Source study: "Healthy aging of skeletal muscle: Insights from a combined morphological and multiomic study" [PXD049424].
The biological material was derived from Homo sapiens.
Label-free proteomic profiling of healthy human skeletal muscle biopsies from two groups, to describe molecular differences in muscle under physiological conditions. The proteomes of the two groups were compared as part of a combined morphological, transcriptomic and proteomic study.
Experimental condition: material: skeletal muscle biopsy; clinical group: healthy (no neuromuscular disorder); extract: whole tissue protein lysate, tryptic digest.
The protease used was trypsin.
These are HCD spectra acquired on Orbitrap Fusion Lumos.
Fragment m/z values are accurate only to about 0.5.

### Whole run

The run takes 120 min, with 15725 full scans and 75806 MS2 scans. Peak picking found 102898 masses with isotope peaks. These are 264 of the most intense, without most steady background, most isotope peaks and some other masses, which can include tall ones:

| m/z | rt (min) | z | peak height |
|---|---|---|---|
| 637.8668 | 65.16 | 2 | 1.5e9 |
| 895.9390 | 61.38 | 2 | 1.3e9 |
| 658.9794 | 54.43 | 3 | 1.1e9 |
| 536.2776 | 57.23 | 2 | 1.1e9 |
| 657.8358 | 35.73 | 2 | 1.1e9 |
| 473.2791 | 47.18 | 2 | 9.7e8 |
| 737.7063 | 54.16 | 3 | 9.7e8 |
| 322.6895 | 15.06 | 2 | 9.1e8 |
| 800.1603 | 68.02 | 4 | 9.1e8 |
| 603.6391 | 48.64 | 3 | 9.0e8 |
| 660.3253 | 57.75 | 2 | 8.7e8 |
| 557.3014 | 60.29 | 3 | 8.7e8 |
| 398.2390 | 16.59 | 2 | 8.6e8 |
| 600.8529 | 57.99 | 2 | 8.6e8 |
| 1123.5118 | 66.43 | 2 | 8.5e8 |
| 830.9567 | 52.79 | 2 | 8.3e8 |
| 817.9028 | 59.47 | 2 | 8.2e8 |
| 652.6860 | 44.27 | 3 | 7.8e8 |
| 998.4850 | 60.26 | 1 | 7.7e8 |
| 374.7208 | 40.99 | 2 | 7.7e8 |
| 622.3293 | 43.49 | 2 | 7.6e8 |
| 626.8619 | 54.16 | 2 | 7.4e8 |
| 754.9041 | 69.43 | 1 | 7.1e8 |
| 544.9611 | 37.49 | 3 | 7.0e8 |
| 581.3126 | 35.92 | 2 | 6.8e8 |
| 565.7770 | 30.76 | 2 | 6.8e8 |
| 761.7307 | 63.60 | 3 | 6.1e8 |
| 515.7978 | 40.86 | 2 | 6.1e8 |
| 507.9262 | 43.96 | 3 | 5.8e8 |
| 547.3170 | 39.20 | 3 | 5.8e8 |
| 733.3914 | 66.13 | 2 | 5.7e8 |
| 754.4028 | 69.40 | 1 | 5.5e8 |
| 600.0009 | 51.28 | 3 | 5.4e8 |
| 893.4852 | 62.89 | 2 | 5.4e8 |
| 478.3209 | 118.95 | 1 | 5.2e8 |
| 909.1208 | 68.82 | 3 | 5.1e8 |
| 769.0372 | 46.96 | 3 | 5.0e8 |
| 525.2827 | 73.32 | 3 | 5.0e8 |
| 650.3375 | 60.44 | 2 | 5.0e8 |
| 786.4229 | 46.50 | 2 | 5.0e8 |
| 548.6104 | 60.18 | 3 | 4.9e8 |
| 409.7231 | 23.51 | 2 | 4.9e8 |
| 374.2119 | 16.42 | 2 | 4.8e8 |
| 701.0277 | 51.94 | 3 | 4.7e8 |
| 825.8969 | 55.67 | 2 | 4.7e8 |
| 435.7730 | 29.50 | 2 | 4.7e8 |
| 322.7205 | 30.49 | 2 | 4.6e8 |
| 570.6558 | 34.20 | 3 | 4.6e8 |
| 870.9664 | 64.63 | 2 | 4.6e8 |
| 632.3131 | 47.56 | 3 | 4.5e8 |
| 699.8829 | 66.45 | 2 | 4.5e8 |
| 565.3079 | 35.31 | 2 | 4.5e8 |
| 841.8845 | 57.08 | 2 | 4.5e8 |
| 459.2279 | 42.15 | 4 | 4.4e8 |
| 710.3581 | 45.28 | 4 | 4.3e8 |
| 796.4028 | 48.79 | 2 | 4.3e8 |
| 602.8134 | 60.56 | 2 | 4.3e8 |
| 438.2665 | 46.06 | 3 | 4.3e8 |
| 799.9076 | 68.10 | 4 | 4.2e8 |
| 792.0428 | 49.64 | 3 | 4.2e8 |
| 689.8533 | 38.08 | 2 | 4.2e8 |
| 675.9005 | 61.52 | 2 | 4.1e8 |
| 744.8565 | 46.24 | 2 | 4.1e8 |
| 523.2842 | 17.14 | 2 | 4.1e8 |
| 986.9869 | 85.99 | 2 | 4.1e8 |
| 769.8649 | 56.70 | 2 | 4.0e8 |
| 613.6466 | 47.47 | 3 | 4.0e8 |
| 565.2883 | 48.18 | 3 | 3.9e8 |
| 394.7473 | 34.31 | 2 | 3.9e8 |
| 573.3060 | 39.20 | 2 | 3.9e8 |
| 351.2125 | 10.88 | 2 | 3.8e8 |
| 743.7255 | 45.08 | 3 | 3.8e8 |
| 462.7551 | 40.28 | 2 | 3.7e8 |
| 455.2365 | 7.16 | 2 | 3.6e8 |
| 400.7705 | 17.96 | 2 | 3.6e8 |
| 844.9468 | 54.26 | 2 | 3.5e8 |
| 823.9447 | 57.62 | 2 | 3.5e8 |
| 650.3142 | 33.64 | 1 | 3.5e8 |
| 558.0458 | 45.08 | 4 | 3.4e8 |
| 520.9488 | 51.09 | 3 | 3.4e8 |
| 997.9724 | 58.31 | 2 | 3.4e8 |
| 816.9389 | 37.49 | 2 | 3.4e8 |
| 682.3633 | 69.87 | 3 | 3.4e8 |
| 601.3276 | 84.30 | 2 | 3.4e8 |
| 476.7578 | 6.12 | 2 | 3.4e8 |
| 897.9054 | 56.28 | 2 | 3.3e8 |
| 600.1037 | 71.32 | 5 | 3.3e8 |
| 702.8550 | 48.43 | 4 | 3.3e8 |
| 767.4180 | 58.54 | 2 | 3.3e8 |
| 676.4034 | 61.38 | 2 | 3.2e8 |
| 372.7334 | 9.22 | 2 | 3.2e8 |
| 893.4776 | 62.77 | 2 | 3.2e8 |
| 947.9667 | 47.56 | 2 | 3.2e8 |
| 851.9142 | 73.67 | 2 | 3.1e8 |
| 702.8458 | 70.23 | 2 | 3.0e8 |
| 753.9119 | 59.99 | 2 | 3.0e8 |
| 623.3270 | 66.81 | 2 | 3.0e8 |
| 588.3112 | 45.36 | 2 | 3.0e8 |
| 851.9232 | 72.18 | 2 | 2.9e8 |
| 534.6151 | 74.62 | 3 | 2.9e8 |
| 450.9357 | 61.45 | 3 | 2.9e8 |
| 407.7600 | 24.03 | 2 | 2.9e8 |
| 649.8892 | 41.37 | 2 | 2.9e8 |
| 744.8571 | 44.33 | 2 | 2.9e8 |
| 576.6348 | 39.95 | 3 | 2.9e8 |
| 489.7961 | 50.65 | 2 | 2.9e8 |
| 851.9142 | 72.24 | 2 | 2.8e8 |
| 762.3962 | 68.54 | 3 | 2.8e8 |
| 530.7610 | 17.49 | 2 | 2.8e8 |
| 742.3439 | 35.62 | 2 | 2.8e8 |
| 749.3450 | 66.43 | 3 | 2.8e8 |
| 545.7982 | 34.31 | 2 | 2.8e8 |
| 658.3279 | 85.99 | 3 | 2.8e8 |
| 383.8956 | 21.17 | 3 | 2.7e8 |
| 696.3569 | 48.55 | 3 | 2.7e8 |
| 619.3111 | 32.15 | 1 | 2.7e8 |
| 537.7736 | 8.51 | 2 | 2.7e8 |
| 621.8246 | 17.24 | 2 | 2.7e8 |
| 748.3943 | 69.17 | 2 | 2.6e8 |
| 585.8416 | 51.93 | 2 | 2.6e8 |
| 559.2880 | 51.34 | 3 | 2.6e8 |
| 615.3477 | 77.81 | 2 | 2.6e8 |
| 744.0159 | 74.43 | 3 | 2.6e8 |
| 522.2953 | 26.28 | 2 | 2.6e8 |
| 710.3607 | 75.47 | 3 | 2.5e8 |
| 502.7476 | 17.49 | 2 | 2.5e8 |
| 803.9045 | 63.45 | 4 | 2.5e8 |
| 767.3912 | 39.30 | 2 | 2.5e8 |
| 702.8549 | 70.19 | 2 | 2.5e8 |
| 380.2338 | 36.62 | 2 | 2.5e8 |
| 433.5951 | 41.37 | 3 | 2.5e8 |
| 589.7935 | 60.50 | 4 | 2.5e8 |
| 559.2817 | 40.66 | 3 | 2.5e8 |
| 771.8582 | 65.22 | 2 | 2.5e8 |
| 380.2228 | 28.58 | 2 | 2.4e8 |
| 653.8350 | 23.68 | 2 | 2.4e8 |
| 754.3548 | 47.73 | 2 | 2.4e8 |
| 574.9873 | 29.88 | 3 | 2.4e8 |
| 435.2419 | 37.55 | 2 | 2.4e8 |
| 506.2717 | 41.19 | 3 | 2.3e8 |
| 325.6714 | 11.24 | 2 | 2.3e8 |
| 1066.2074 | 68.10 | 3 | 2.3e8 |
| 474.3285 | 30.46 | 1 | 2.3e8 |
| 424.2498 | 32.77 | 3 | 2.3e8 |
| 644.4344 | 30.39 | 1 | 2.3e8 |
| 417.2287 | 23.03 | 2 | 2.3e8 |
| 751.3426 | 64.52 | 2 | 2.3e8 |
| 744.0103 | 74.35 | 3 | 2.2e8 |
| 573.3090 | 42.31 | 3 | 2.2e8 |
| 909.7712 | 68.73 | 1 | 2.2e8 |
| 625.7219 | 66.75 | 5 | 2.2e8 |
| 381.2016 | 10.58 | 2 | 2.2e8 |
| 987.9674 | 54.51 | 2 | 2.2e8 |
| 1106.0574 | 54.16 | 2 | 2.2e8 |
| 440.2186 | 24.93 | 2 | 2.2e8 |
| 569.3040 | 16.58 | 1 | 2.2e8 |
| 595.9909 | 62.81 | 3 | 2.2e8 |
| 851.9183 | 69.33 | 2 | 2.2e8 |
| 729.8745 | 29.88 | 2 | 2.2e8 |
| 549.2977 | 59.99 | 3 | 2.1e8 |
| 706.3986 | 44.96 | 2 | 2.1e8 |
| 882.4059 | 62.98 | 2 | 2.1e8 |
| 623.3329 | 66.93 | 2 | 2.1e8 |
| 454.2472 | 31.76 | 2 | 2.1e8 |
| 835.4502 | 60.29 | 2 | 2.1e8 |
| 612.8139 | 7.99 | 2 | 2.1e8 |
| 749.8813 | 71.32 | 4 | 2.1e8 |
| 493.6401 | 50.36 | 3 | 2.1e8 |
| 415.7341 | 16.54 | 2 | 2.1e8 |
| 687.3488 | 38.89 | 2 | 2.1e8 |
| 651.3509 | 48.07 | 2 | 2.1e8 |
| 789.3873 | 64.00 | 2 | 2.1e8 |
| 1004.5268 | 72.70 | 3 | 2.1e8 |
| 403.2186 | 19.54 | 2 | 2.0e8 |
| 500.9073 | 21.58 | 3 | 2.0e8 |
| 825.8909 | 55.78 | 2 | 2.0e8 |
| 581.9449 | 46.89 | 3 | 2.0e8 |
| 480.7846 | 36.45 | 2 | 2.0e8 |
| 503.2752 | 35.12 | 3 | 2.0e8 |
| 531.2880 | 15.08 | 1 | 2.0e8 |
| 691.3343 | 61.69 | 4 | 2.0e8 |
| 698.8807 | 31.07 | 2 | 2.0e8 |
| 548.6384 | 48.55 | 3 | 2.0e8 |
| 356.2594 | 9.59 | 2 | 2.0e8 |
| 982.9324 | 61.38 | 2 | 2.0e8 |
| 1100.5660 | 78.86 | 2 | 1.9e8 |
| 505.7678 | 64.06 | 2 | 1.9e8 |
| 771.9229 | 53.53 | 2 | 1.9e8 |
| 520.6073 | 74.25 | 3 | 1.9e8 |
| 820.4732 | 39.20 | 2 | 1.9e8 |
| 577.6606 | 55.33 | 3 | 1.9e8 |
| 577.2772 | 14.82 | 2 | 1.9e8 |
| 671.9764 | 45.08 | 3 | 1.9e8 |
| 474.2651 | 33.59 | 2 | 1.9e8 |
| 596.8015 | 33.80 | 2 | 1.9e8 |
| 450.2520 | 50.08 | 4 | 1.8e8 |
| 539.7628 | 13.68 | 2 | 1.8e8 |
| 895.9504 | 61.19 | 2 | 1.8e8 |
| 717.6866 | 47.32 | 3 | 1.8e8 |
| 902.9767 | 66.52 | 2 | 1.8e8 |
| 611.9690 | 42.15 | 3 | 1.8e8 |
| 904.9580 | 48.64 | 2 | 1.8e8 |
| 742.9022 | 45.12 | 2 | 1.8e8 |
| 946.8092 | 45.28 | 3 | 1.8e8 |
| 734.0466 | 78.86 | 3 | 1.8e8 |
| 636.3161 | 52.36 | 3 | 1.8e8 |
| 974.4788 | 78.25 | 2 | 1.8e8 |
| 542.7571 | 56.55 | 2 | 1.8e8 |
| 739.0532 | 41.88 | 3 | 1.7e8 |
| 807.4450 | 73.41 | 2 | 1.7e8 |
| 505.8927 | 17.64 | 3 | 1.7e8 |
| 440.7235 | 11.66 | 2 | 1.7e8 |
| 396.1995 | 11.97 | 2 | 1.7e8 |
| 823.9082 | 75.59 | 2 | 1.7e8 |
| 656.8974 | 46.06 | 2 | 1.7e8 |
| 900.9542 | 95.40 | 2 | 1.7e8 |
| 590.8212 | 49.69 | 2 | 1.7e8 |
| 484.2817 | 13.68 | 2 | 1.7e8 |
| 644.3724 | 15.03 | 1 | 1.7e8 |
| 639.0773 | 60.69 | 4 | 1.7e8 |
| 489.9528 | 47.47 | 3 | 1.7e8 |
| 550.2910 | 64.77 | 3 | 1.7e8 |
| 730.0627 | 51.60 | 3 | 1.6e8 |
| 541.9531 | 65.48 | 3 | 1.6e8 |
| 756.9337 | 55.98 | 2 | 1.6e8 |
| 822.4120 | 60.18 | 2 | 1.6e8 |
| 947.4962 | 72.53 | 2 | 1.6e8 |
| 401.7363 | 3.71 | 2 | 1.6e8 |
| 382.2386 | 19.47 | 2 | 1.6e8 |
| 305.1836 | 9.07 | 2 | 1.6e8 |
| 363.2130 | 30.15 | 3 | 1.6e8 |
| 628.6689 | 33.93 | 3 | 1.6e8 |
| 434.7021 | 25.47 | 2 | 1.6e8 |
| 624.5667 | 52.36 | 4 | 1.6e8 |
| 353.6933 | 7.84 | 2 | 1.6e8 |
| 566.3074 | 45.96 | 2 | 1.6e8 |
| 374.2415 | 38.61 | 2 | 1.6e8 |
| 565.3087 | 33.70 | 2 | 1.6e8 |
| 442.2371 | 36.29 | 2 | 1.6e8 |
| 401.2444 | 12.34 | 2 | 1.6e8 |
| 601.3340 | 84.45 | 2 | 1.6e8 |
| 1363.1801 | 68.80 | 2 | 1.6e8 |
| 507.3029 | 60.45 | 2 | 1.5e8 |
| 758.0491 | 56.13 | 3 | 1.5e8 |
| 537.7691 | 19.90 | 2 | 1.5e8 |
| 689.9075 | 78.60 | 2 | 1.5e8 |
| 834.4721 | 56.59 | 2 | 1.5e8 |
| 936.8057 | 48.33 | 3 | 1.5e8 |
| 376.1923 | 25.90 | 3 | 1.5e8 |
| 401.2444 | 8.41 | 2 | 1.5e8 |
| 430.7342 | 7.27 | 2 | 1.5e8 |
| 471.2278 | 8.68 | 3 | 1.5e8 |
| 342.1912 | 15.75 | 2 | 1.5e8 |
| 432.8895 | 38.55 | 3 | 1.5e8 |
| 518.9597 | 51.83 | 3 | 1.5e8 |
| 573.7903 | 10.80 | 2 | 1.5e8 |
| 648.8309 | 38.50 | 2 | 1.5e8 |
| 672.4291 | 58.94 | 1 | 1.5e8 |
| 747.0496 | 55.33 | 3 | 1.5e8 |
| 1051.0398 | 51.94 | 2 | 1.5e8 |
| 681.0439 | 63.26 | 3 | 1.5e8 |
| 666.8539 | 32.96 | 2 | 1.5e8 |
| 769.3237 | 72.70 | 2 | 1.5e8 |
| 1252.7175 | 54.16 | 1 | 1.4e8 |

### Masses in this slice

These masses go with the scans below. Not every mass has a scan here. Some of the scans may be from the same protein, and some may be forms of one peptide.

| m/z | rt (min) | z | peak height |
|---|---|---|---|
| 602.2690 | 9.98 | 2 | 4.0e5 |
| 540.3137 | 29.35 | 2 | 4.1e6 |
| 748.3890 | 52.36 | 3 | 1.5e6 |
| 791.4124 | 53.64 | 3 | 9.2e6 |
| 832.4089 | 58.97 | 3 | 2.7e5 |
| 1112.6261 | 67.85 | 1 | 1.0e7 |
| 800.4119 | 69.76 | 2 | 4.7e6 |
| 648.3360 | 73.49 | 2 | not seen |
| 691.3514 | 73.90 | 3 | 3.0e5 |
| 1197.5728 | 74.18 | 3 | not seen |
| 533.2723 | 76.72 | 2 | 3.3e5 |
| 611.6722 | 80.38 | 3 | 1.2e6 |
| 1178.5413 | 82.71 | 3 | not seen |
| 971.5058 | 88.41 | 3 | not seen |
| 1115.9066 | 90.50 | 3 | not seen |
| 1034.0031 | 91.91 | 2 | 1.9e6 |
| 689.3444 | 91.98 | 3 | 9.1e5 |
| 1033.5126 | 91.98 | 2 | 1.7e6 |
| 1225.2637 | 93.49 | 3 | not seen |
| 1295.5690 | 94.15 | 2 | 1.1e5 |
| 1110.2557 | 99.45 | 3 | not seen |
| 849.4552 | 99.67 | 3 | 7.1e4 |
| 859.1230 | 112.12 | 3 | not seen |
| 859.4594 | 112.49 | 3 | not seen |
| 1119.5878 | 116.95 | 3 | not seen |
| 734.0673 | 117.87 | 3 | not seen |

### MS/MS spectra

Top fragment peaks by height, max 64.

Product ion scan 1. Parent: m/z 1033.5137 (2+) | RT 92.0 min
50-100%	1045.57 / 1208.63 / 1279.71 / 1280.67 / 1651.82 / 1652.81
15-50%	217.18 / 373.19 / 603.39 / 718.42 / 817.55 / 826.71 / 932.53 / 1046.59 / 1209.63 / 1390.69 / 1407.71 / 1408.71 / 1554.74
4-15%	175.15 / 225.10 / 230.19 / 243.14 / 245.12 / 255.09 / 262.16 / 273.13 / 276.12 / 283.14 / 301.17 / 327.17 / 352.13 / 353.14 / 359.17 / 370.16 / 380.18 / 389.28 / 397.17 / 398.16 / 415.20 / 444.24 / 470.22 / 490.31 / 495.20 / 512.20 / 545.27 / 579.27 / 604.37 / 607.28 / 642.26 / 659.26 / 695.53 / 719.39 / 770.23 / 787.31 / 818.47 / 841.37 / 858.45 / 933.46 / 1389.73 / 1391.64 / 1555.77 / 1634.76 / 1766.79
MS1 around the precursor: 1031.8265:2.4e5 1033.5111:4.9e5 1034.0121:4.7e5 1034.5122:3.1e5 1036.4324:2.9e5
Likeliest peptide: GDGANPFQAYLDVDLTLTR [99%]
From: Reticulon-2 (RTN2, O75298)
Interpreted peaks: y1 at 175.15, b3 at 230.19, a4 at 273.13, y2 at 276.12, b4-H2O at 283.14, b4 at 301.17, y3 at 389.28, b5-H2O at 397.17, b5-NH3 at 398.16, b5 at 415.20, y4 at 490.31, b6-NH3 at 495.20, b6 at 512.20, y5 at 603.39, y5 13C at 604.37, b7-NH3 at 642.26, b7 at 659.26, y12-H2O(2+) at 695.53, y6 at 718.42, y6 13C at 719.39, b8-NH3 at 770.23, b8 at 787.31, y7 at 817.55, y7 13C at 818.47, y14(2+) at 826.71, b9-NH3 at 841.37, b9 at 858.45, y8 at 932.53, y8 13C at 933.46, y9 at 1045.57, y9 13C at 1046.59, y10 at 1208.63, y10 13C at 1209.63, y11 at 1279.71, y11 13C at 1280.67, y12-H2O at 1389.73, y12-NH3 at 1390.69, y12-NH3 13C at 1391.64, y12 at 1407.71, y12 13C at 1408.71, y13 at 1554.74, y13 13C at 1555.77, y14-NH3 at 1634.76, y14 at 1651.82, y14 13C at 1652.81

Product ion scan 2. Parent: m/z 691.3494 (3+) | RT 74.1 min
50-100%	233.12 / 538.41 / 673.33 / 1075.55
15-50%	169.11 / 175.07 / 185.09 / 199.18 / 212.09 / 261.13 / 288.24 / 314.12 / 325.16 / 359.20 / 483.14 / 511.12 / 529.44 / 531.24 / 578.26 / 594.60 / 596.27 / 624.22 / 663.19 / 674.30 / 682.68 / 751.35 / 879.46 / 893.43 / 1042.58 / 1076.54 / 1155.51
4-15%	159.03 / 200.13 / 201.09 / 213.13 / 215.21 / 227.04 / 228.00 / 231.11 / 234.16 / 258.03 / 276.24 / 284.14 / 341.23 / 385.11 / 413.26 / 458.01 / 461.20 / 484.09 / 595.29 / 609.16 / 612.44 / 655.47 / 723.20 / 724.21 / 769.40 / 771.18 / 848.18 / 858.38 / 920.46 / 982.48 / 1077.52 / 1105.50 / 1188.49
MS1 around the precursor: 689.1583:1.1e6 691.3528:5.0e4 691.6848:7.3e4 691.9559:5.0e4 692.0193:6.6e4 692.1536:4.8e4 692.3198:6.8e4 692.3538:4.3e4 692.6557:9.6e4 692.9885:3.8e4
Likeliest peptide: M[+15.9949]IPC[+47.9847]DFLIPVQTQHPIR [80%]; or none of these [20%]
From: Glucose-6-phosphate isomerase (GPI, P06744), if the peptide is right
Interpreted peaks: y1 at 175.07, a2 at 233.12, b2 at 261.13, y2 at 288.24, y3 at 385.11, y9(2+) at 538.41, y10(2+) at 595.29, b5 at 624.22, y6 at 751.35, b6 at 771.18, y14(2+) at 858.38, y7 at 879.46, y9 at 1075.55, y9 13C at 1076.54, y10 at 1188.49

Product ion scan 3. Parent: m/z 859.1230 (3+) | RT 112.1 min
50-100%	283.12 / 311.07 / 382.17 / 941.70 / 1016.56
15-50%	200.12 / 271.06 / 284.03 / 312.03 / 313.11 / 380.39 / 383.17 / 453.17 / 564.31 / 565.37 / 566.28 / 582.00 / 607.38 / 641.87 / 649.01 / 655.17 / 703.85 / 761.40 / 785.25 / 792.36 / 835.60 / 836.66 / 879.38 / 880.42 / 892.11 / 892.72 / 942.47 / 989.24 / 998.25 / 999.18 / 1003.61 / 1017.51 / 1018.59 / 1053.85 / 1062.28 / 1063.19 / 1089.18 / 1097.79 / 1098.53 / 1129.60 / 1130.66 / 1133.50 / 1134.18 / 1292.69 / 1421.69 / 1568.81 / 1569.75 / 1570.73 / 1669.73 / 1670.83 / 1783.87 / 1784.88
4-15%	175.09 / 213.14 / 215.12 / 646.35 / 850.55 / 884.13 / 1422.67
Likeliest peptide: FYAAQIVLTFEYLHSLDLIYR [99%]
From: cAMP-dependent protein kinase catalytic subunit alpha (PRKACA, P17612) (or a close relative)
Interpreted peaks: y1 at 175.09, a2 at 283.12, b2 at 311.07, b3 at 382.17, b3 13C at 383.17, b4 at 453.17, y4 at 564.31, y12(2+) at 785.25, y6 at 792.36, y13(2+) at 835.60, y7 at 879.38, y7 13C at 880.42, y14(2+) at 892.11, b15(2+) at 892.72, y15(2+) at 941.70, y16-H2O(2+) at 989.24, y16(2+) at 998.25, y8 at 1016.56, y8 13C at 1017.51, y17(2+) at 1062.28, b18(2+) at 1063.19, y18(2+) at 1097.79, y9 at 1129.60, y9 13C at 1130.66, y19(2+) at 1133.50, y10 at 1292.69, y11 at 1421.69, y11 13C at 1422.67, y12 at 1568.81, y13 at 1669.73, y13 13C at 1670.83, b15 at 1783.87, b15 13C at 1784.88

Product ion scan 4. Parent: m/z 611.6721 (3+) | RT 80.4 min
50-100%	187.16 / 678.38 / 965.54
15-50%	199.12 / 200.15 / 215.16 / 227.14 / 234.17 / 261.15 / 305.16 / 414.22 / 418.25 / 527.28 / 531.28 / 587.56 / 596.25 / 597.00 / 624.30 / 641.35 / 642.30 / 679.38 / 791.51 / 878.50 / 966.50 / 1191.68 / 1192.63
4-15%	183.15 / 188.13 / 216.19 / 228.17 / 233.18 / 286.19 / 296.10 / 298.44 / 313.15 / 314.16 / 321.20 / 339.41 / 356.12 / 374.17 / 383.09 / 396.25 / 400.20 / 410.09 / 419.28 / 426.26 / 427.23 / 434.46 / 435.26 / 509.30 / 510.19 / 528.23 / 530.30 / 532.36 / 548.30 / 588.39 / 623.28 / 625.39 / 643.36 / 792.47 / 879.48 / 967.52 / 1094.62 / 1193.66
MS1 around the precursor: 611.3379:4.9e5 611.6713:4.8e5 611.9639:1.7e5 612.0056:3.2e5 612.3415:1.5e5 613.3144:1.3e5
Likeliest peptide: TLAQLN[+0.9840]PESSLFIIASK [60%]; or TLAQLNPESSLFIIASK selected as M+1 [10%]; or none of these [30%]
A deamidated peptide is hard to tell from a heavier isotope of the unmodified one.
From: Glucose-6-phosphate isomerase (GPI, P06744), if the peptide is right
Interpreted peaks (top candidate): a2 at 187.16, b2 at 215.16, y2 at 234.17, b3 at 286.19, y3 at 305.16, y4-H2O at 400.20, b4 at 414.22, y4 at 418.25, y4 13C at 419.28, b5-H2O at 509.30, b5 at 527.28, y5 at 531.28, y5 13C at 532.36, y10(2+) at 548.30, y11(2+) at 596.25, b6-H2O at 624.30, b6-H2O 13C at 625.39, y6 at 678.38, y6 13C at 679.38, y7 at 791.51, y8 at 878.50, y8 13C at 879.48, y9 at 965.54, y9 13C at 966.50, y10 at 1094.62, y11 at 1191.68, y11 13C at 1192.63

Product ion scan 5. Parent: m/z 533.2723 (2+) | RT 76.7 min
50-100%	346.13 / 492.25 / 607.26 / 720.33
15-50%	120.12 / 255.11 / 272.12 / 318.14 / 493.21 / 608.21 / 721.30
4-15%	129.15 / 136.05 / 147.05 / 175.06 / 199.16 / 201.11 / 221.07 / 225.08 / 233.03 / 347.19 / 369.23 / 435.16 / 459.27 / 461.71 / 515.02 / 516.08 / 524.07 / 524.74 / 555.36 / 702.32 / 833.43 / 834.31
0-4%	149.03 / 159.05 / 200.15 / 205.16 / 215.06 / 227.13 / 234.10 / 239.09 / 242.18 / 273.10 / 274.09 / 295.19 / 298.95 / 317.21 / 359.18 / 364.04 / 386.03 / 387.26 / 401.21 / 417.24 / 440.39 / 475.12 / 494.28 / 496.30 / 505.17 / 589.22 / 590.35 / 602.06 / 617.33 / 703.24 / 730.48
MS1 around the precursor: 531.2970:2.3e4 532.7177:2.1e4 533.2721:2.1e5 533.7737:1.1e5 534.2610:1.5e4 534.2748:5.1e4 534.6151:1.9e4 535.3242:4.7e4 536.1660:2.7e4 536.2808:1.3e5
Likeliest peptide: [+27.9949]-GFLIDGYPR [90%]
From: Adenylate kinase isoenzyme 1 (AK1, P00568) (or a close relative)
Interpreted peaks: imm(F) at 120.12, imm(Y) at 136.05, y1 at 175.06, a2 at 205.16, b2-H2O at 215.06, b2 at 233.03, y2-NH3 at 255.11, y2 at 272.12, a3 at 318.14, b3 at 346.13, y3 at 435.16, b4 at 459.27, y4 at 492.25, y4 13C at 493.21, y5-H2O at 589.22, y5 at 607.26, y5 13C at 608.21, y6-H2O at 702.32, y6 at 720.33, y6 13C at 721.30, y7 at 833.43, y7 13C at 834.31

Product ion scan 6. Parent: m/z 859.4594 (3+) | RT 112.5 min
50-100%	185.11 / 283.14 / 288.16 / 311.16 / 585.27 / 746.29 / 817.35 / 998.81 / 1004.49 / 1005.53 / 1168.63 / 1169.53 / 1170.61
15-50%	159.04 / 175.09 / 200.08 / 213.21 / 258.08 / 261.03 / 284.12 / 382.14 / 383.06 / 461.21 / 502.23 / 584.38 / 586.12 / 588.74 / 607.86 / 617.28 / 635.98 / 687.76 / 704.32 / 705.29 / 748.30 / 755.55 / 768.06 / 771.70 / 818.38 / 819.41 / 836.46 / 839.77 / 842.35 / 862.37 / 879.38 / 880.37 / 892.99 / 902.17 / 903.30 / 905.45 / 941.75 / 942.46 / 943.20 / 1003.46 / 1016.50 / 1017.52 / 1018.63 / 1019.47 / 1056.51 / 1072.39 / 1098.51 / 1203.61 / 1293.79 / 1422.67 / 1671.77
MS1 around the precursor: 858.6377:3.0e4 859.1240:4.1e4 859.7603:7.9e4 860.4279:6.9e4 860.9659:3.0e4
Likeliest peptide: FYAAQIVLTFEYLHSLDLIYR selected as M+1 [30%]; or none of these [70%]
From: cAMP-dependent protein kinase catalytic subunit alpha (PRKACA, P17612) (or a close relative), if the peptide is right
Interpreted peaks: y1 at 175.09, a2 at 283.14, b2 at 311.16, b3 at 382.14, b13-H2O(2+) at 771.70, y7 at 879.38, y15(2+) at 941.75, y8 at 1016.50

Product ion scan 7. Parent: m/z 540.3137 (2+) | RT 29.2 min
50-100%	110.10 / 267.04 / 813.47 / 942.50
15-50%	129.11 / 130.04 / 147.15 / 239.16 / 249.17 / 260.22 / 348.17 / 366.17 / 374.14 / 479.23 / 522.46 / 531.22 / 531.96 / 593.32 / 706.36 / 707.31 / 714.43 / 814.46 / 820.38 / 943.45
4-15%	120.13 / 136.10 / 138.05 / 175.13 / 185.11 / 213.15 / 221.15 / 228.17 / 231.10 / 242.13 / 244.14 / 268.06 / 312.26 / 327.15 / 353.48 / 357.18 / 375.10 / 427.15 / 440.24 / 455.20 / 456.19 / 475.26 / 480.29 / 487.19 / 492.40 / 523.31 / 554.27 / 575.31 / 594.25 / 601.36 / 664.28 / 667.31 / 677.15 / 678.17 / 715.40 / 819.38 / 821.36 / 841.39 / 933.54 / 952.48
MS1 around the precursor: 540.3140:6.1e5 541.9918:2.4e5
Likeliest peptide: HEVININLK [99%]
From: Glutathione S-transferase omega-1 (GSTO1, P78417)
Interpreted peaks: y1-H2O at 129.11, y1 at 147.15, a2 at 239.16, y2-H2O at 242.13, y4(2+) at 244.14, b2-H2O at 249.17, y2 at 260.22, b2 at 267.04, b3-H2O at 348.17, y3-NH3 at 357.18, b3 at 366.17, y3 at 374.14, y3 13C at 375.10, b4 at 479.23, y4 at 487.19, precursor-H2O(2+) at 531.22, b5-H2O at 575.31, b5 at 593.32, b5 13C at 594.25, y5 at 601.36, b6 at 706.36, b6 13C at 707.31, y6 at 714.43, y6 13C at 715.40, y7 at 813.47, y7 13C at 814.46, b7 at 820.38, b7 13C at 821.36, b8 at 933.54, y8 at 942.50, y8 13C at 943.45

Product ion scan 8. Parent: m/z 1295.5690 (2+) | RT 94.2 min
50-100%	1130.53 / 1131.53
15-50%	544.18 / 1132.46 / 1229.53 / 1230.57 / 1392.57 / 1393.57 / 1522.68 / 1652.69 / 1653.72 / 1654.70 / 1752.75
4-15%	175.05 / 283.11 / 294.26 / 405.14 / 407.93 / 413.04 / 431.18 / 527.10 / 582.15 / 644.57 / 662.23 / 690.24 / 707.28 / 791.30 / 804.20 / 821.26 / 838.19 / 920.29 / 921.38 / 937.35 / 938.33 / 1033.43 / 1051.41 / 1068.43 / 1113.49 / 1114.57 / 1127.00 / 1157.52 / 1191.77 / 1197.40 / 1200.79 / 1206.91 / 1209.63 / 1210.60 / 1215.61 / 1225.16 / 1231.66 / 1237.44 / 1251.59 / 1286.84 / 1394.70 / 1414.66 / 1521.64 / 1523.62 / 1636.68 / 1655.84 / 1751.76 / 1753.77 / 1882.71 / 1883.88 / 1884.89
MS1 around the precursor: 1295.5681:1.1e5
Likeliest peptide: not identified

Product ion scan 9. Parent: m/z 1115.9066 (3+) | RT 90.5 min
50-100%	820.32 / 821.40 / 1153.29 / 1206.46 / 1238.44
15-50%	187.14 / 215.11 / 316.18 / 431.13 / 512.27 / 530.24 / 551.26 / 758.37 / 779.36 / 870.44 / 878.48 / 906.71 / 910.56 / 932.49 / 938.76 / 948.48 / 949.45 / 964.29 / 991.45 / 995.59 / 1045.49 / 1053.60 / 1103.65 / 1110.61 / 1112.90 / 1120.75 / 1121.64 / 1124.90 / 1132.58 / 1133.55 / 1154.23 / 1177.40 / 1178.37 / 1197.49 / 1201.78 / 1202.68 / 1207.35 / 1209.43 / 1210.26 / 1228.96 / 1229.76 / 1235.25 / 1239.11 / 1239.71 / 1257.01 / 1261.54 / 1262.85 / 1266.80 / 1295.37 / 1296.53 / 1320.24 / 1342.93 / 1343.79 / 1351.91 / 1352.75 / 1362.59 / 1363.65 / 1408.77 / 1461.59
Likeliest peptide: not identified

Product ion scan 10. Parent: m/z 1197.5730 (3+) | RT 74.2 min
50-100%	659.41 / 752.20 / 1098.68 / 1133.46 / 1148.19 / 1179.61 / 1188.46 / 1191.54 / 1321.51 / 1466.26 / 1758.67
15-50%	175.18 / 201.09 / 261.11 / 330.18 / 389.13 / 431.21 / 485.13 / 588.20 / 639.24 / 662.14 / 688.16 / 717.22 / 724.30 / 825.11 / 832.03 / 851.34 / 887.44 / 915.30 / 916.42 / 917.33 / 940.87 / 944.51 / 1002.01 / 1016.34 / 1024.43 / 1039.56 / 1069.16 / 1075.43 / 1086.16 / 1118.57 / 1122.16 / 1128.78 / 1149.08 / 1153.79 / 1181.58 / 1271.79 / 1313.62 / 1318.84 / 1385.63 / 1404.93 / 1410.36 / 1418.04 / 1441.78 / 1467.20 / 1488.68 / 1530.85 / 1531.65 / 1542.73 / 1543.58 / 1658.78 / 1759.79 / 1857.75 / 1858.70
Likeliest peptide: SLDDVEYKPWQYHAVTDTEC[+57.0215]LTLYNIYPR selected as M+1 [90%]
From: Laminin subunit alpha-2 (LAMA2, P24043)
Interpreted peaks: y1 at 175.18, b2 at 201.09, b4 at 431.21, b6 at 659.41, b18(3+) at 717.22, b21(3+) at 851.34, b17(2+) at 1024.43, y8 at 1039.56, b18(2+) at 1075.43, precursor-H2O(3+) at 1191.54, y11 at 1441.78, y23(2+) at 1466.26, y24(2+) at 1530.85, y12 at 1542.73, y12 13C at 1543.58

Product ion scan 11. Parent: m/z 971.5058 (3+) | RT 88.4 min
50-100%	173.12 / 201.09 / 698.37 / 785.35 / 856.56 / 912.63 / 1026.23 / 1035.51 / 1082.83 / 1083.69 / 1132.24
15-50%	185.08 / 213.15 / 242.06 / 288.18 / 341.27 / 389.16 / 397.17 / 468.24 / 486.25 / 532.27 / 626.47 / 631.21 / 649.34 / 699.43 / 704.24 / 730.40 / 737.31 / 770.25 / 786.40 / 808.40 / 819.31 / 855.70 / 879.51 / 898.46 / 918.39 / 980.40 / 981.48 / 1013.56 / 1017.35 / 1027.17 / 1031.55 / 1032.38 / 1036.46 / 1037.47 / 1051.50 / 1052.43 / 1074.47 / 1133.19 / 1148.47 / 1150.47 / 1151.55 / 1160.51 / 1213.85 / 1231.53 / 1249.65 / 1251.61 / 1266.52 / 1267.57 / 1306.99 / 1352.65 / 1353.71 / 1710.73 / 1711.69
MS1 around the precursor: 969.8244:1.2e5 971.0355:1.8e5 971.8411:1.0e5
Likeliest peptide: SIVDAYVLLN[+0.9840]LGDSVTTDHISPAGNIAR [90%]
From: Cytoplasmic aconitate hydratase (ACO1, P21399)
Interpreted peaks: a2 at 173.12, b2 at 201.09, y3-H2O at 341.27, b4-H2O at 397.17, b5-H2O at 468.24, b5 at 486.25, y12(2+) at 626.47, b6 at 649.34, y7 at 698.37, y7 13C at 699.43, y15(2+) at 770.25, y8 at 785.35, y8 13C at 786.40, y17(2+) at 855.70, y9 at 898.46, y18(2+) at 912.63, y10 at 1035.51, y10 13C at 1036.46, y21-NH3(2+) or y21-H2O(2+) at 1074.47, y21(2+) at 1082.83, y11 at 1150.47, y11 13C at 1151.55, y23(2+) at 1213.85, y24(2+) at 1249.65, y12 at 1251.61, y25(2+) at 1306.99, y13 at 1352.65, y17 at 1710.73, y17 13C at 1711.69

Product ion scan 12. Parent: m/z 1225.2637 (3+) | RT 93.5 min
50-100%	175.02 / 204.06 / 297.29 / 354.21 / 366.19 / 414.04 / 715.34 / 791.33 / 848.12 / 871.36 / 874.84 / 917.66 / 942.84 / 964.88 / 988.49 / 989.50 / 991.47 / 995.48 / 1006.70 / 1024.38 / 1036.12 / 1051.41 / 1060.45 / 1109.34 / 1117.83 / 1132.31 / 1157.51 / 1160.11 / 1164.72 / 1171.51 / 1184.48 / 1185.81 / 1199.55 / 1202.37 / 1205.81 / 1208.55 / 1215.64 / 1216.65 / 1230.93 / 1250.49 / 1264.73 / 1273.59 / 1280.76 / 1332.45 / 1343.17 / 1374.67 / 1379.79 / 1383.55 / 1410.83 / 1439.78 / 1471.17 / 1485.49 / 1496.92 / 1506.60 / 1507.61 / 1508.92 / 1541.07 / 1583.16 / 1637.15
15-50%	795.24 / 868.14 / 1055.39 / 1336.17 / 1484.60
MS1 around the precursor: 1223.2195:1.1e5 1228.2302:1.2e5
Likeliest peptide: unknown

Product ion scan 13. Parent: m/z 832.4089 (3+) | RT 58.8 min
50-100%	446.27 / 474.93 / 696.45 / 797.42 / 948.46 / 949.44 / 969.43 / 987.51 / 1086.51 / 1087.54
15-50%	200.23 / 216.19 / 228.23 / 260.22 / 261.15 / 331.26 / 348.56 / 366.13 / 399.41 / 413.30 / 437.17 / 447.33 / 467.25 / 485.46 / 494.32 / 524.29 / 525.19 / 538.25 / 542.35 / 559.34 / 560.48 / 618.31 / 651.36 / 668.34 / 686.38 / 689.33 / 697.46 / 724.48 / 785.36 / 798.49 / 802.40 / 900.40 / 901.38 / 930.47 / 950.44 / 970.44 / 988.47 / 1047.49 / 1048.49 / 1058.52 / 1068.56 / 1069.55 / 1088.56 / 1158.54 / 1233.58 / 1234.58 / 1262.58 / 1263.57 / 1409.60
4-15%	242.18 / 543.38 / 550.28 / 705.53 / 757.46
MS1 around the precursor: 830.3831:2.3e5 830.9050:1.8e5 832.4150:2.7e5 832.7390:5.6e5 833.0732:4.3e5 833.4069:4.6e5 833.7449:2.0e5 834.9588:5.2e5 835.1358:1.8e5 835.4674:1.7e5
Likeliest peptide: KVNAEGSVDSVFSQVC[+47.9847]THLDALK [90%]
From: Adenylate kinase isoenzyme 1 (AK1, P00568)
Interpreted peaks: a2 at 200.23, b2 at 228.23, y2-H2O at 242.18, y2 at 260.22, y3 at 331.26, y7(2+) at 399.41, b4 at 413.30, y4 at 446.27, y4 13C at 447.33, y8(2+) at 474.93, b10(2+) at 494.32, b5-H2O or y9(2+) at 524.29, b5-NH3 at 525.19, b5 or y5-NH3 at 542.35, y5 at 559.34, y5 13C at 560.48, b7-H2O at 668.34, b7 at 686.38, y6 at 696.45, y6 13C at 697.46, y12(2+) at 705.53, a8 at 757.46, b8 at 785.36, y7 at 797.42, b9 or b17(2+) at 900.40, y8-H2O at 930.47, y8 at 948.46, y8 13C at 949.44, b18(2+) or b10-H2O at 969.43, b10 at 987.51, b10 13C at 988.47, y9 at 1047.49, y9 13C at 1048.49, b11-H2O or y20-H2O(2+) at 1068.56, b11 at 1086.51, b11 13C at 1087.54, y10-NH3 at 1158.54, b12 at 1233.58, b12 13C at 1234.58, y11 at 1262.58, y11 13C at 1263.57, y12 at 1409.60

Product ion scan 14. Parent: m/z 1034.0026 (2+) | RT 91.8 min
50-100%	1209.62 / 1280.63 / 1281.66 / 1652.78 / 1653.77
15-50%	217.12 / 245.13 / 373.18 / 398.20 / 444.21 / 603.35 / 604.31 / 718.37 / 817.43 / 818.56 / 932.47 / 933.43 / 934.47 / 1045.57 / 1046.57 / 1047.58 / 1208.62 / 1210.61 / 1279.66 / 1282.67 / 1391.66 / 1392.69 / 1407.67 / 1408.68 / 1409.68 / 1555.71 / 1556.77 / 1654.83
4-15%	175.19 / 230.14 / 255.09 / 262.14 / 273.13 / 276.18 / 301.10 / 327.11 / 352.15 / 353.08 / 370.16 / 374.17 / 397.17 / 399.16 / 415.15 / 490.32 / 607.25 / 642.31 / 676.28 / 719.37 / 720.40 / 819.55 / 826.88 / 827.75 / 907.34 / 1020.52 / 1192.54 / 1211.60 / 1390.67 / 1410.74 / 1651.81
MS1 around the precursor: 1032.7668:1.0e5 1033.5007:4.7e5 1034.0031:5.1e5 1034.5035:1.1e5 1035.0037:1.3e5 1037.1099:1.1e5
Likeliest peptide: GDGANPFQ[+0.9840]AYLDVDLTLTR [40%]; or none of these [60%]
From: Reticulon-2 (RTN2, O75298), if the peptide is right
Interpreted peaks: y1 at 175.19, b3 at 230.14, a4 at 273.13, y2 at 276.18, b4 at 301.10, b5-H2O at 397.17, b5-NH3 at 398.20, b5 at 415.15, y4 at 490.32, y5 at 603.35, b7-NH3 at 642.31, y6 at 718.37, y7 at 817.43, y14(2+) at 826.88, y8 at 932.47, y9 at 1045.57, y10 at 1208.62, y11 at 1279.66, y12-H2O at 1390.67, y12-NH3 at 1391.66, y12-NH3 13C at 1392.69, y12 at 1408.68, y12 13C at 1409.68, y13 at 1555.71, y13 13C at 1556.77, y14 at 1652.78, y14 13C at 1653.77

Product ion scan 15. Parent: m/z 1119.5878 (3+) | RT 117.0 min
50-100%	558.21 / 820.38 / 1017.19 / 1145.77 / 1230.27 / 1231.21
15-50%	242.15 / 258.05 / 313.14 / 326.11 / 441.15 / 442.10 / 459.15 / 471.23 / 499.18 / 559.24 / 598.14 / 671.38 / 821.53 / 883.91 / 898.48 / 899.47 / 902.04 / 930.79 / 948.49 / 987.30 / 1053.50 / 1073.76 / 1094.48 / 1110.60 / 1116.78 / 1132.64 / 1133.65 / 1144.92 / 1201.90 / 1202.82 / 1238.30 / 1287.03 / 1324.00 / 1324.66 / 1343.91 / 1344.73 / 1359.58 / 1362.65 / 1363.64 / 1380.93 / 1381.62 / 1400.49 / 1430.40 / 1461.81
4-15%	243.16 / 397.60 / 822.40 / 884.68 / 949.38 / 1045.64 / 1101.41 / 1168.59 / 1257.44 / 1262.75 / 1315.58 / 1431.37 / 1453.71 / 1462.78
Likeliest peptide: [+27.9949]-TITDVINIGIGGSDLGPLMVTEALKPYSSGGPR [85%]; or none of these [15%]
From: Glucose-6-phosphate isomerase (GPI, P06744)
Interpreted peaks: b3-H2O at 326.11, b4-H2O at 441.15, b4-H2O 13C at 442.10, b4 at 459.15, b5 at 558.21, b5 13C at 559.24, b6 at 671.38, y8 at 820.38, y8 13C at 821.53, b8 at 898.48, b8 13C at 899.47, y17(2+) at 902.04, y18(2+) at 930.79, y9 at 948.49, y9 13C at 949.38, y19(2+) at 987.30, y22(2+) at 1116.78, y11 at 1132.64, y23(2+) at 1144.92, y24(2+) at 1201.90, y25(2+) at 1230.27, y26(2+) at 1287.03, y27(2+) at 1343.91, y13 at 1362.65, y13 13C at 1363.64, y28(2+) at 1400.49, y14 at 1461.81, y14 13C at 1462.78

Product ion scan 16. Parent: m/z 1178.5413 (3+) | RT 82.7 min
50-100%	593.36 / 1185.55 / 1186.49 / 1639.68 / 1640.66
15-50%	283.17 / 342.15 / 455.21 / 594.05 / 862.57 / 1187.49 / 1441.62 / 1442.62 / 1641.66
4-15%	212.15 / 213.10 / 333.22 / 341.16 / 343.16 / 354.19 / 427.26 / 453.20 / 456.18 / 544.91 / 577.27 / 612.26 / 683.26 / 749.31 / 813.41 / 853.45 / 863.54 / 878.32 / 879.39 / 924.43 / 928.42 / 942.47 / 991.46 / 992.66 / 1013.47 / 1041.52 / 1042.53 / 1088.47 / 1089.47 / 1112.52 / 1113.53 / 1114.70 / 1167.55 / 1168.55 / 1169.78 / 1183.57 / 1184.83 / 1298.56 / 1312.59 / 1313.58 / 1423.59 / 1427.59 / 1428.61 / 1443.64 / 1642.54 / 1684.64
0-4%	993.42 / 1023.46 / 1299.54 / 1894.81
Likeliest peptide: LGLGIDEDEVAAEEPN[+0.9840]AAVPDEIPPLEGDEDASR [35%]; or none of these [65%]
From: Heat shock protein HSP 90-beta (HSP90AB1, P08238), if the peptide is right
Interpreted peaks: y3 at 333.22, b4 at 341.16, y10(2+) at 544.91, y5 at 577.27, y11(2+) at 593.36, y7 at 749.31, b8 at 813.41, y8 at 878.32, y8 13C at 879.39, b9-H2O at 924.43, b9 at 942.47, y9 at 991.46, a10 at 1013.47, b10-H2O at 1023.46, b10 at 1041.52, y10 at 1088.47, y10 13C at 1089.47, b11 at 1112.52, b11 13C at 1113.53, y11-NH3 at 1168.55, b12 at 1183.57, y11 at 1185.55, y11 13C at 1186.49, y12 at 1298.56, y12 13C at 1299.54, b13 at 1312.59, b13 13C at 1313.58, b14-H2O at 1423.59, y13 at 1427.59, y13 13C at 1428.61, b14 at 1441.62, b14 13C at 1442.62, y15 at 1639.68, y15 13C at 1640.66, b19 at 1894.81

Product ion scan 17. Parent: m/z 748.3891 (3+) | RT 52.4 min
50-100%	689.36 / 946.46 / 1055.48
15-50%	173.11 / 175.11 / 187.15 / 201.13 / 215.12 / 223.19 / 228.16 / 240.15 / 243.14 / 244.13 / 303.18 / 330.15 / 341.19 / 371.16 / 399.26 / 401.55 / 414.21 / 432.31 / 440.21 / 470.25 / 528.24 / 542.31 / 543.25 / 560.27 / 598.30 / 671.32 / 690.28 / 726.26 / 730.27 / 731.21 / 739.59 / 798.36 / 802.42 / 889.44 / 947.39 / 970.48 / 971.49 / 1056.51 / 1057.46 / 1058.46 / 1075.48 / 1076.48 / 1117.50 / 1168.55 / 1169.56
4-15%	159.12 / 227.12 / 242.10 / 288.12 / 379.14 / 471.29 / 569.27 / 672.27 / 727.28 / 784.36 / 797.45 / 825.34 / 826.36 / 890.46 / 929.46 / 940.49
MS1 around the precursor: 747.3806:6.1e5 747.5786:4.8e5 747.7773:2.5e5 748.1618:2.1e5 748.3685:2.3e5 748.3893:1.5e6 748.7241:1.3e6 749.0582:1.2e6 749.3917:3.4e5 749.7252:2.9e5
Likeliest peptide: no reliable match

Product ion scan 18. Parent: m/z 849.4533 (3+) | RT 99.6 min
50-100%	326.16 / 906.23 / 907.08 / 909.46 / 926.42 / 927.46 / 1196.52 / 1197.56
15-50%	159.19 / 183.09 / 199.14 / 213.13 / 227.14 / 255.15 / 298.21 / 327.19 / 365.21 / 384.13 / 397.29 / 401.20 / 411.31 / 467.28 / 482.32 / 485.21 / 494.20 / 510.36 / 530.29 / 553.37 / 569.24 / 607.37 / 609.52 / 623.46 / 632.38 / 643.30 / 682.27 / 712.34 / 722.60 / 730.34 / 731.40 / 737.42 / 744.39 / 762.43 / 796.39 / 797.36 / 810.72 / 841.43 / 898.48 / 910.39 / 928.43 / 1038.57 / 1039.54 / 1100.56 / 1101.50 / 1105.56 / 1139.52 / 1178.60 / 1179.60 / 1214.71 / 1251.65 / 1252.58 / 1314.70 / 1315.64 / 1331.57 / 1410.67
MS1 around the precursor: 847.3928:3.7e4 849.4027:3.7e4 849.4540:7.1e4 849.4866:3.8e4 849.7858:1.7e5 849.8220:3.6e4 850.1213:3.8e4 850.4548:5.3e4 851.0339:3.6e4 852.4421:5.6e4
Likeliest peptide: PGFVELSPVPIDVGTEINLSFSTK [99%]
From: Laminin subunit alpha-2 (LAMA2, P24043)
Interpreted peaks: b4 at 401.20, y4 at 482.32, b5 at 530.29, y5 at 569.24, b6 at 643.30, y6 at 682.27, b7-H2O at 712.34, b7 at 730.34, b7 13C at 731.40, y14(2+) at 762.43, y7 at 796.39, y7 13C at 797.36, a9 at 898.48, y8 at 909.46, y8 13C at 910.39, b9 at 926.42, b9 13C at 927.46, y9 at 1038.57, y10 at 1139.52, y11-H2O at 1178.60, y11-NH3 at 1179.60, y11 or y22(2+) at 1196.52, b12 at 1251.65, b12 13C at 1252.58, y13 at 1410.67

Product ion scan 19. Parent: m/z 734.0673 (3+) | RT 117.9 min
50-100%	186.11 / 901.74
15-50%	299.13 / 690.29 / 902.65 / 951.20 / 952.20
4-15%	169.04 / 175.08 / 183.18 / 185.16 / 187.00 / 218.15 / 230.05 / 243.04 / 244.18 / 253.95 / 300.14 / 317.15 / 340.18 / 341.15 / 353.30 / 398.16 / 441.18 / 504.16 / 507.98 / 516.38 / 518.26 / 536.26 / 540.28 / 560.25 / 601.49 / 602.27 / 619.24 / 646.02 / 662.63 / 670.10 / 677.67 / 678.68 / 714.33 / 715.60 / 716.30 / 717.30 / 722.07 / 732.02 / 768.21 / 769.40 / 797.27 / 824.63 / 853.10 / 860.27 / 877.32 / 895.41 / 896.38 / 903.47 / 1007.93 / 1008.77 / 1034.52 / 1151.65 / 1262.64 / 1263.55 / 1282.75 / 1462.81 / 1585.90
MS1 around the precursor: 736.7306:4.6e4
Likeliest peptide: GQLVPLETVLDMLRDAMVAK selected as M+1 [90%]
From: Adenylate kinase isoenzyme 1 (AK1, P00568)
Interpreted peaks: b2-NH3 at 169.04, b2 at 186.11, y2 at 218.15, b3 at 299.13, y3 at 317.15, b4 at 398.16, y16(3+) at 601.49, y13(2+) at 732.02, y15(2+) at 853.10, y16(2+) at 901.74, y8 at 903.47, y17(2+) at 951.20, y18(2+) at 1007.93, y9 at 1034.52, y11 at 1262.64, y11 13C at 1263.55, y13 at 1462.81

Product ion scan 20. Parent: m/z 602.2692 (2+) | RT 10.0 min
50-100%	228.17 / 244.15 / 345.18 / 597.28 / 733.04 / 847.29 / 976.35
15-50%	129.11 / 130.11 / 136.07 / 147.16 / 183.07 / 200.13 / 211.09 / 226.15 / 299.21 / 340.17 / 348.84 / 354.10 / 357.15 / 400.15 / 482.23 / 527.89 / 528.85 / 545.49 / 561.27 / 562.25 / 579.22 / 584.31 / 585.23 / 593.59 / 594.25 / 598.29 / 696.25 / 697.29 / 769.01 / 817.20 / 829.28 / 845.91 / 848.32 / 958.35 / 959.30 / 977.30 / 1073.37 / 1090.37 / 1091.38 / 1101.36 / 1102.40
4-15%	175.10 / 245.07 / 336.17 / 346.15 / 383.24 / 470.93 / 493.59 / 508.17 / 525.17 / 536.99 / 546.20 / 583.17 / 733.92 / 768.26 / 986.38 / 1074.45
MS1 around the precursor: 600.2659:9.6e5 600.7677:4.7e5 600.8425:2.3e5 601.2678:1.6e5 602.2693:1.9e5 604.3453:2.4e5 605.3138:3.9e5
Likeliest peptide: LNEC[+47.9847]VDHTPK [90%]
From: Glutathione S-transferase omega-1 (GSTO1, P78417)
Interpreted peaks: y1-H2O at 129.11, y1 at 147.16, a2 at 200.13, b2-NH3 at 211.09, y2-H2O at 226.15, b2 at 228.17, y2 at 244.15, y5(2+) at 299.21, b3-NH3 at 340.17, y3 at 345.18, y6(2+) at 348.84, b3 at 357.15, y4 at 482.23, b4 at 508.17, y5-H2O or a5 at 579.22, y5 at 597.28, y5 13C at 598.29, y6 at 696.25, y6 13C at 697.29, y7-H2O at 829.28, y7 at 847.29, y7 13C at 848.32, y8 at 976.35, y8 13C at 977.30, y9-NH3 at 1073.37, y9-NH3 13C at 1074.45, y9 at 1090.37, y9 13C at 1091.38

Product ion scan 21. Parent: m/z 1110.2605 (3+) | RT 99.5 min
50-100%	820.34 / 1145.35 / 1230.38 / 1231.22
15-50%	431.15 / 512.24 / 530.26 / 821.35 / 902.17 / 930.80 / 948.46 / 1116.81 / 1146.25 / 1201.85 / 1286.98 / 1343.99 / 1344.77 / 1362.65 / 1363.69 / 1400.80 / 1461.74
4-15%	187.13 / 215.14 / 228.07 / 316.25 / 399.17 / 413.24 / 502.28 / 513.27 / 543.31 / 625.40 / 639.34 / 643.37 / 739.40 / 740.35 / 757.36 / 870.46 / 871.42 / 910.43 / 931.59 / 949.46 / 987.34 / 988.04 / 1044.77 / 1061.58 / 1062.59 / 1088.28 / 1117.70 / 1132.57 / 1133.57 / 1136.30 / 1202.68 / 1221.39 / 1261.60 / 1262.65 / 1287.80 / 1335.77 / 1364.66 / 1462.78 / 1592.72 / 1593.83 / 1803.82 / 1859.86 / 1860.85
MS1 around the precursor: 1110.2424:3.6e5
Relative to scan 15, this peptide measures about 27.98 Da lighter. Recurring here: scan 15's y18(2+), y19(2+), y22(2+), y23(2+), y24(2+), y25(2+), y26(2+) and y27(2+). Shifted by that mass: that scan's b4 to 431.15, b5 to 530.26, b6 to 643.37, b8 to 870.46.
Likeliest peptide: TITDVINIGIGGSDLGPLMVTEALKPYSSGGPR [90%]
From: Glucose-6-phosphate isomerase (GPI, P06744)
Interpreted peaks: a2 at 187.13, b2 at 215.14, y5-H2O(2+) at 228.07, b3 at 316.25, b4-H2O at 413.24, b4 at 431.15, a5 at 502.28, b5-H2O at 512.24, b5-H2O 13C at 513.27, b5 at 530.26, y6-NH3 at 543.31, b6-H2O at 625.40, b6 at 643.37, b7-H2O at 739.40, b7 at 757.36, y8 at 820.34, y8 13C at 821.35, b8 at 870.46, b8 13C at 871.42, y17(2+) at 902.17, b9-NH3 at 910.43, y18(2+) at 930.80, y9 at 948.46, y9 13C at 949.46, y19(2+) at 987.34, y20(2+) at 1044.77, y10 at 1061.58, y10 13C at 1062.59, y21(2+) at 1088.28, y22(2+) at 1116.81, y11 at 1132.57, y11 13C at 1133.57, y23(2+) at 1145.35, y24(2+) at 1201.85, y25(2+) at 1230.38, y12 at 1261.60, y12 13C at 1262.65, y26(2+) at 1286.98, y27(2+) at 1343.99, y13 at 1362.65, y13 13C at 1363.69, y14 at 1461.74, y14 13C at 1462.78, y15 at 1592.72, y15 13C at 1593.83, y18 at 1859.86, y18 13C at 1860.85

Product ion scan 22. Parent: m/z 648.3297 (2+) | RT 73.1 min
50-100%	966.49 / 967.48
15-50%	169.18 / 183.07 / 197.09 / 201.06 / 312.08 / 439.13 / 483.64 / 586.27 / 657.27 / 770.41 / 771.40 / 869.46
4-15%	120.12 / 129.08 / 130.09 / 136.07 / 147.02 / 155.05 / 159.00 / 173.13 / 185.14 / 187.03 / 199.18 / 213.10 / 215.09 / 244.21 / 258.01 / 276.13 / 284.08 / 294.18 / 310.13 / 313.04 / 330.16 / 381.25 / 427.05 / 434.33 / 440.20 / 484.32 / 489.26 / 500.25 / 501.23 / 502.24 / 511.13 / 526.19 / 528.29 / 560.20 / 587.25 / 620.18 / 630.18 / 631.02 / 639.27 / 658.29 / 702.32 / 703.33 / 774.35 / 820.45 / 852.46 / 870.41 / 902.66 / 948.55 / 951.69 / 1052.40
Likeliest peptide: [+27.9949]-ATEPVIAFYEK [80%]; or none of these [20%]
From: Adenylate kinase isoenzyme 1 (AK1, P00568), if the peptide is right
Interpreted peaks: imm(F) at 120.12, y1-H2O at 129.08, imm(Y) at 136.07, y1 at 147.02, a2 at 173.13, b2-H2O at 183.07, b2 at 201.06, y2 at 276.13, b3-H2O at 312.08, b3 at 330.16, b4 at 427.05, y3 at 439.13, y3 13C at 440.20, y8(2+) at 483.64, b5 at 526.19, y4 at 586.27, y4 13C at 587.25, y5 at 657.27, y5 13C at 658.29, y6 at 770.41, y6 13C at 771.40, y7-NH3 at 852.46, y7 at 869.46, y7 13C at 870.41, y8-H2O at 948.55, y8 at 966.49, y8 13C at 967.48

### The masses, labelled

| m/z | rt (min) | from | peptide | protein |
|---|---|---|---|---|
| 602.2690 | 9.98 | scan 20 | LNEC[+47.9847]VDHTPK | GSTO1 |
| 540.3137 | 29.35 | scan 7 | HEVININLK | GSTO1 |
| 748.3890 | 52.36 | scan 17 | no label | - |
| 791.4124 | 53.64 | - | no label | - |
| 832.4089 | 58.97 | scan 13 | KVNAEGSVDSVFSQVC[+47.9847]THLDALK | AK1 |
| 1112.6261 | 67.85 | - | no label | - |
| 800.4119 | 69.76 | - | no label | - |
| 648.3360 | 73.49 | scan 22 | [+27.9949]-ATEPVIAFYEK (uncertain) | AK1, if the peptide is right |
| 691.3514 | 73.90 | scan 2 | M[+15.9949]IPC[+47.9847]DFLIPVQTQHPIR (uncertain) | GPI, if the peptide is right |
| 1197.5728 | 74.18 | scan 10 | SLDDVEYKPWQYHAVTDTEC[+57.0215]LTLYNIYPR selected as M+1 | LAMA2 |
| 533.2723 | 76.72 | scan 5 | [+27.9949]-GFLIDGYPR | AK1 (or a close relative) |
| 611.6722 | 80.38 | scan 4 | TLAQLN[+0.9840]PESSLFIIASK (uncertain) | GPI, if the peptide is right |
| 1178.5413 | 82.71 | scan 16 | LGLGIDEDEVAAEEPN[+0.9840]AAVPDEIPPLEGDEDASR (only a guess) | HSP90AB1, if the peptide is right |
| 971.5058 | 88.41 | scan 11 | SIVDAYVLLN[+0.9840]LGDSVTTDHISPAGNIAR | ACO1 |
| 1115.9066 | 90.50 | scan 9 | no label | - |
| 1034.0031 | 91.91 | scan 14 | GDGANPFQ[+0.9840]AYLDVDLTLTR (only a guess) | RTN2, if the peptide is right |
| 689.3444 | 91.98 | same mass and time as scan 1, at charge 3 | GDGANPFQAYLDVDLTLTR | RTN2 |
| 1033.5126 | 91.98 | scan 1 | GDGANPFQAYLDVDLTLTR | RTN2 |
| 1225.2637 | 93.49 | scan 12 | no label | - |
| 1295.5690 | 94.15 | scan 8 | no label | - |
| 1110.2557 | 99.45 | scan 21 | TITDVINIGIGGSDLGPLMVTEALKPYSSGGPR | GPI |
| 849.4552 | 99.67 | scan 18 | PGFVELSPVPIDVGTEINLSFSTK | LAMA2 |
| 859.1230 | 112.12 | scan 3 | FYAAQIVLTFEYLHSLDLIYR | PRKACA (or a close relative) |
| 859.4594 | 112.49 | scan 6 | FYAAQIVLTFEYLHSLDLIYR selected as M+1 (only a guess) | PRKACA (or a close relative), if the peptide is right |
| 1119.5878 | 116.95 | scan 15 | [+27.9949]-TITDVINIGIGGSDLGPLMVTEALKPYSSGGPR | GPI |
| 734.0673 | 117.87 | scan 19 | GQLVPLETVLDMLRDAMVAK selected as M+1 | AK1 |

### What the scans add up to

- Scans 5, 13 and 19: 3 peptides of Adenylate kinase isoenzyme 1 (AK1, P00568). These scans cover residues 64-83, 89-97 and 172-194 of its 194 residues. 1 of the peptides could also come from a close relative. Scan 22 may belong here too.
- Scans 7 and 20: 2 peptides of Glutathione S-transferase omega-1 (GSTO1, P78417). These scans cover residues 49-57 and 189-198 of its 241 residues.
- Scans 10 and 18: 2 peptides of Laminin subunit alpha-2 (LAMA2, P24043). These scans cover residues 157-185 and 2534-2557 of its 3122 residues.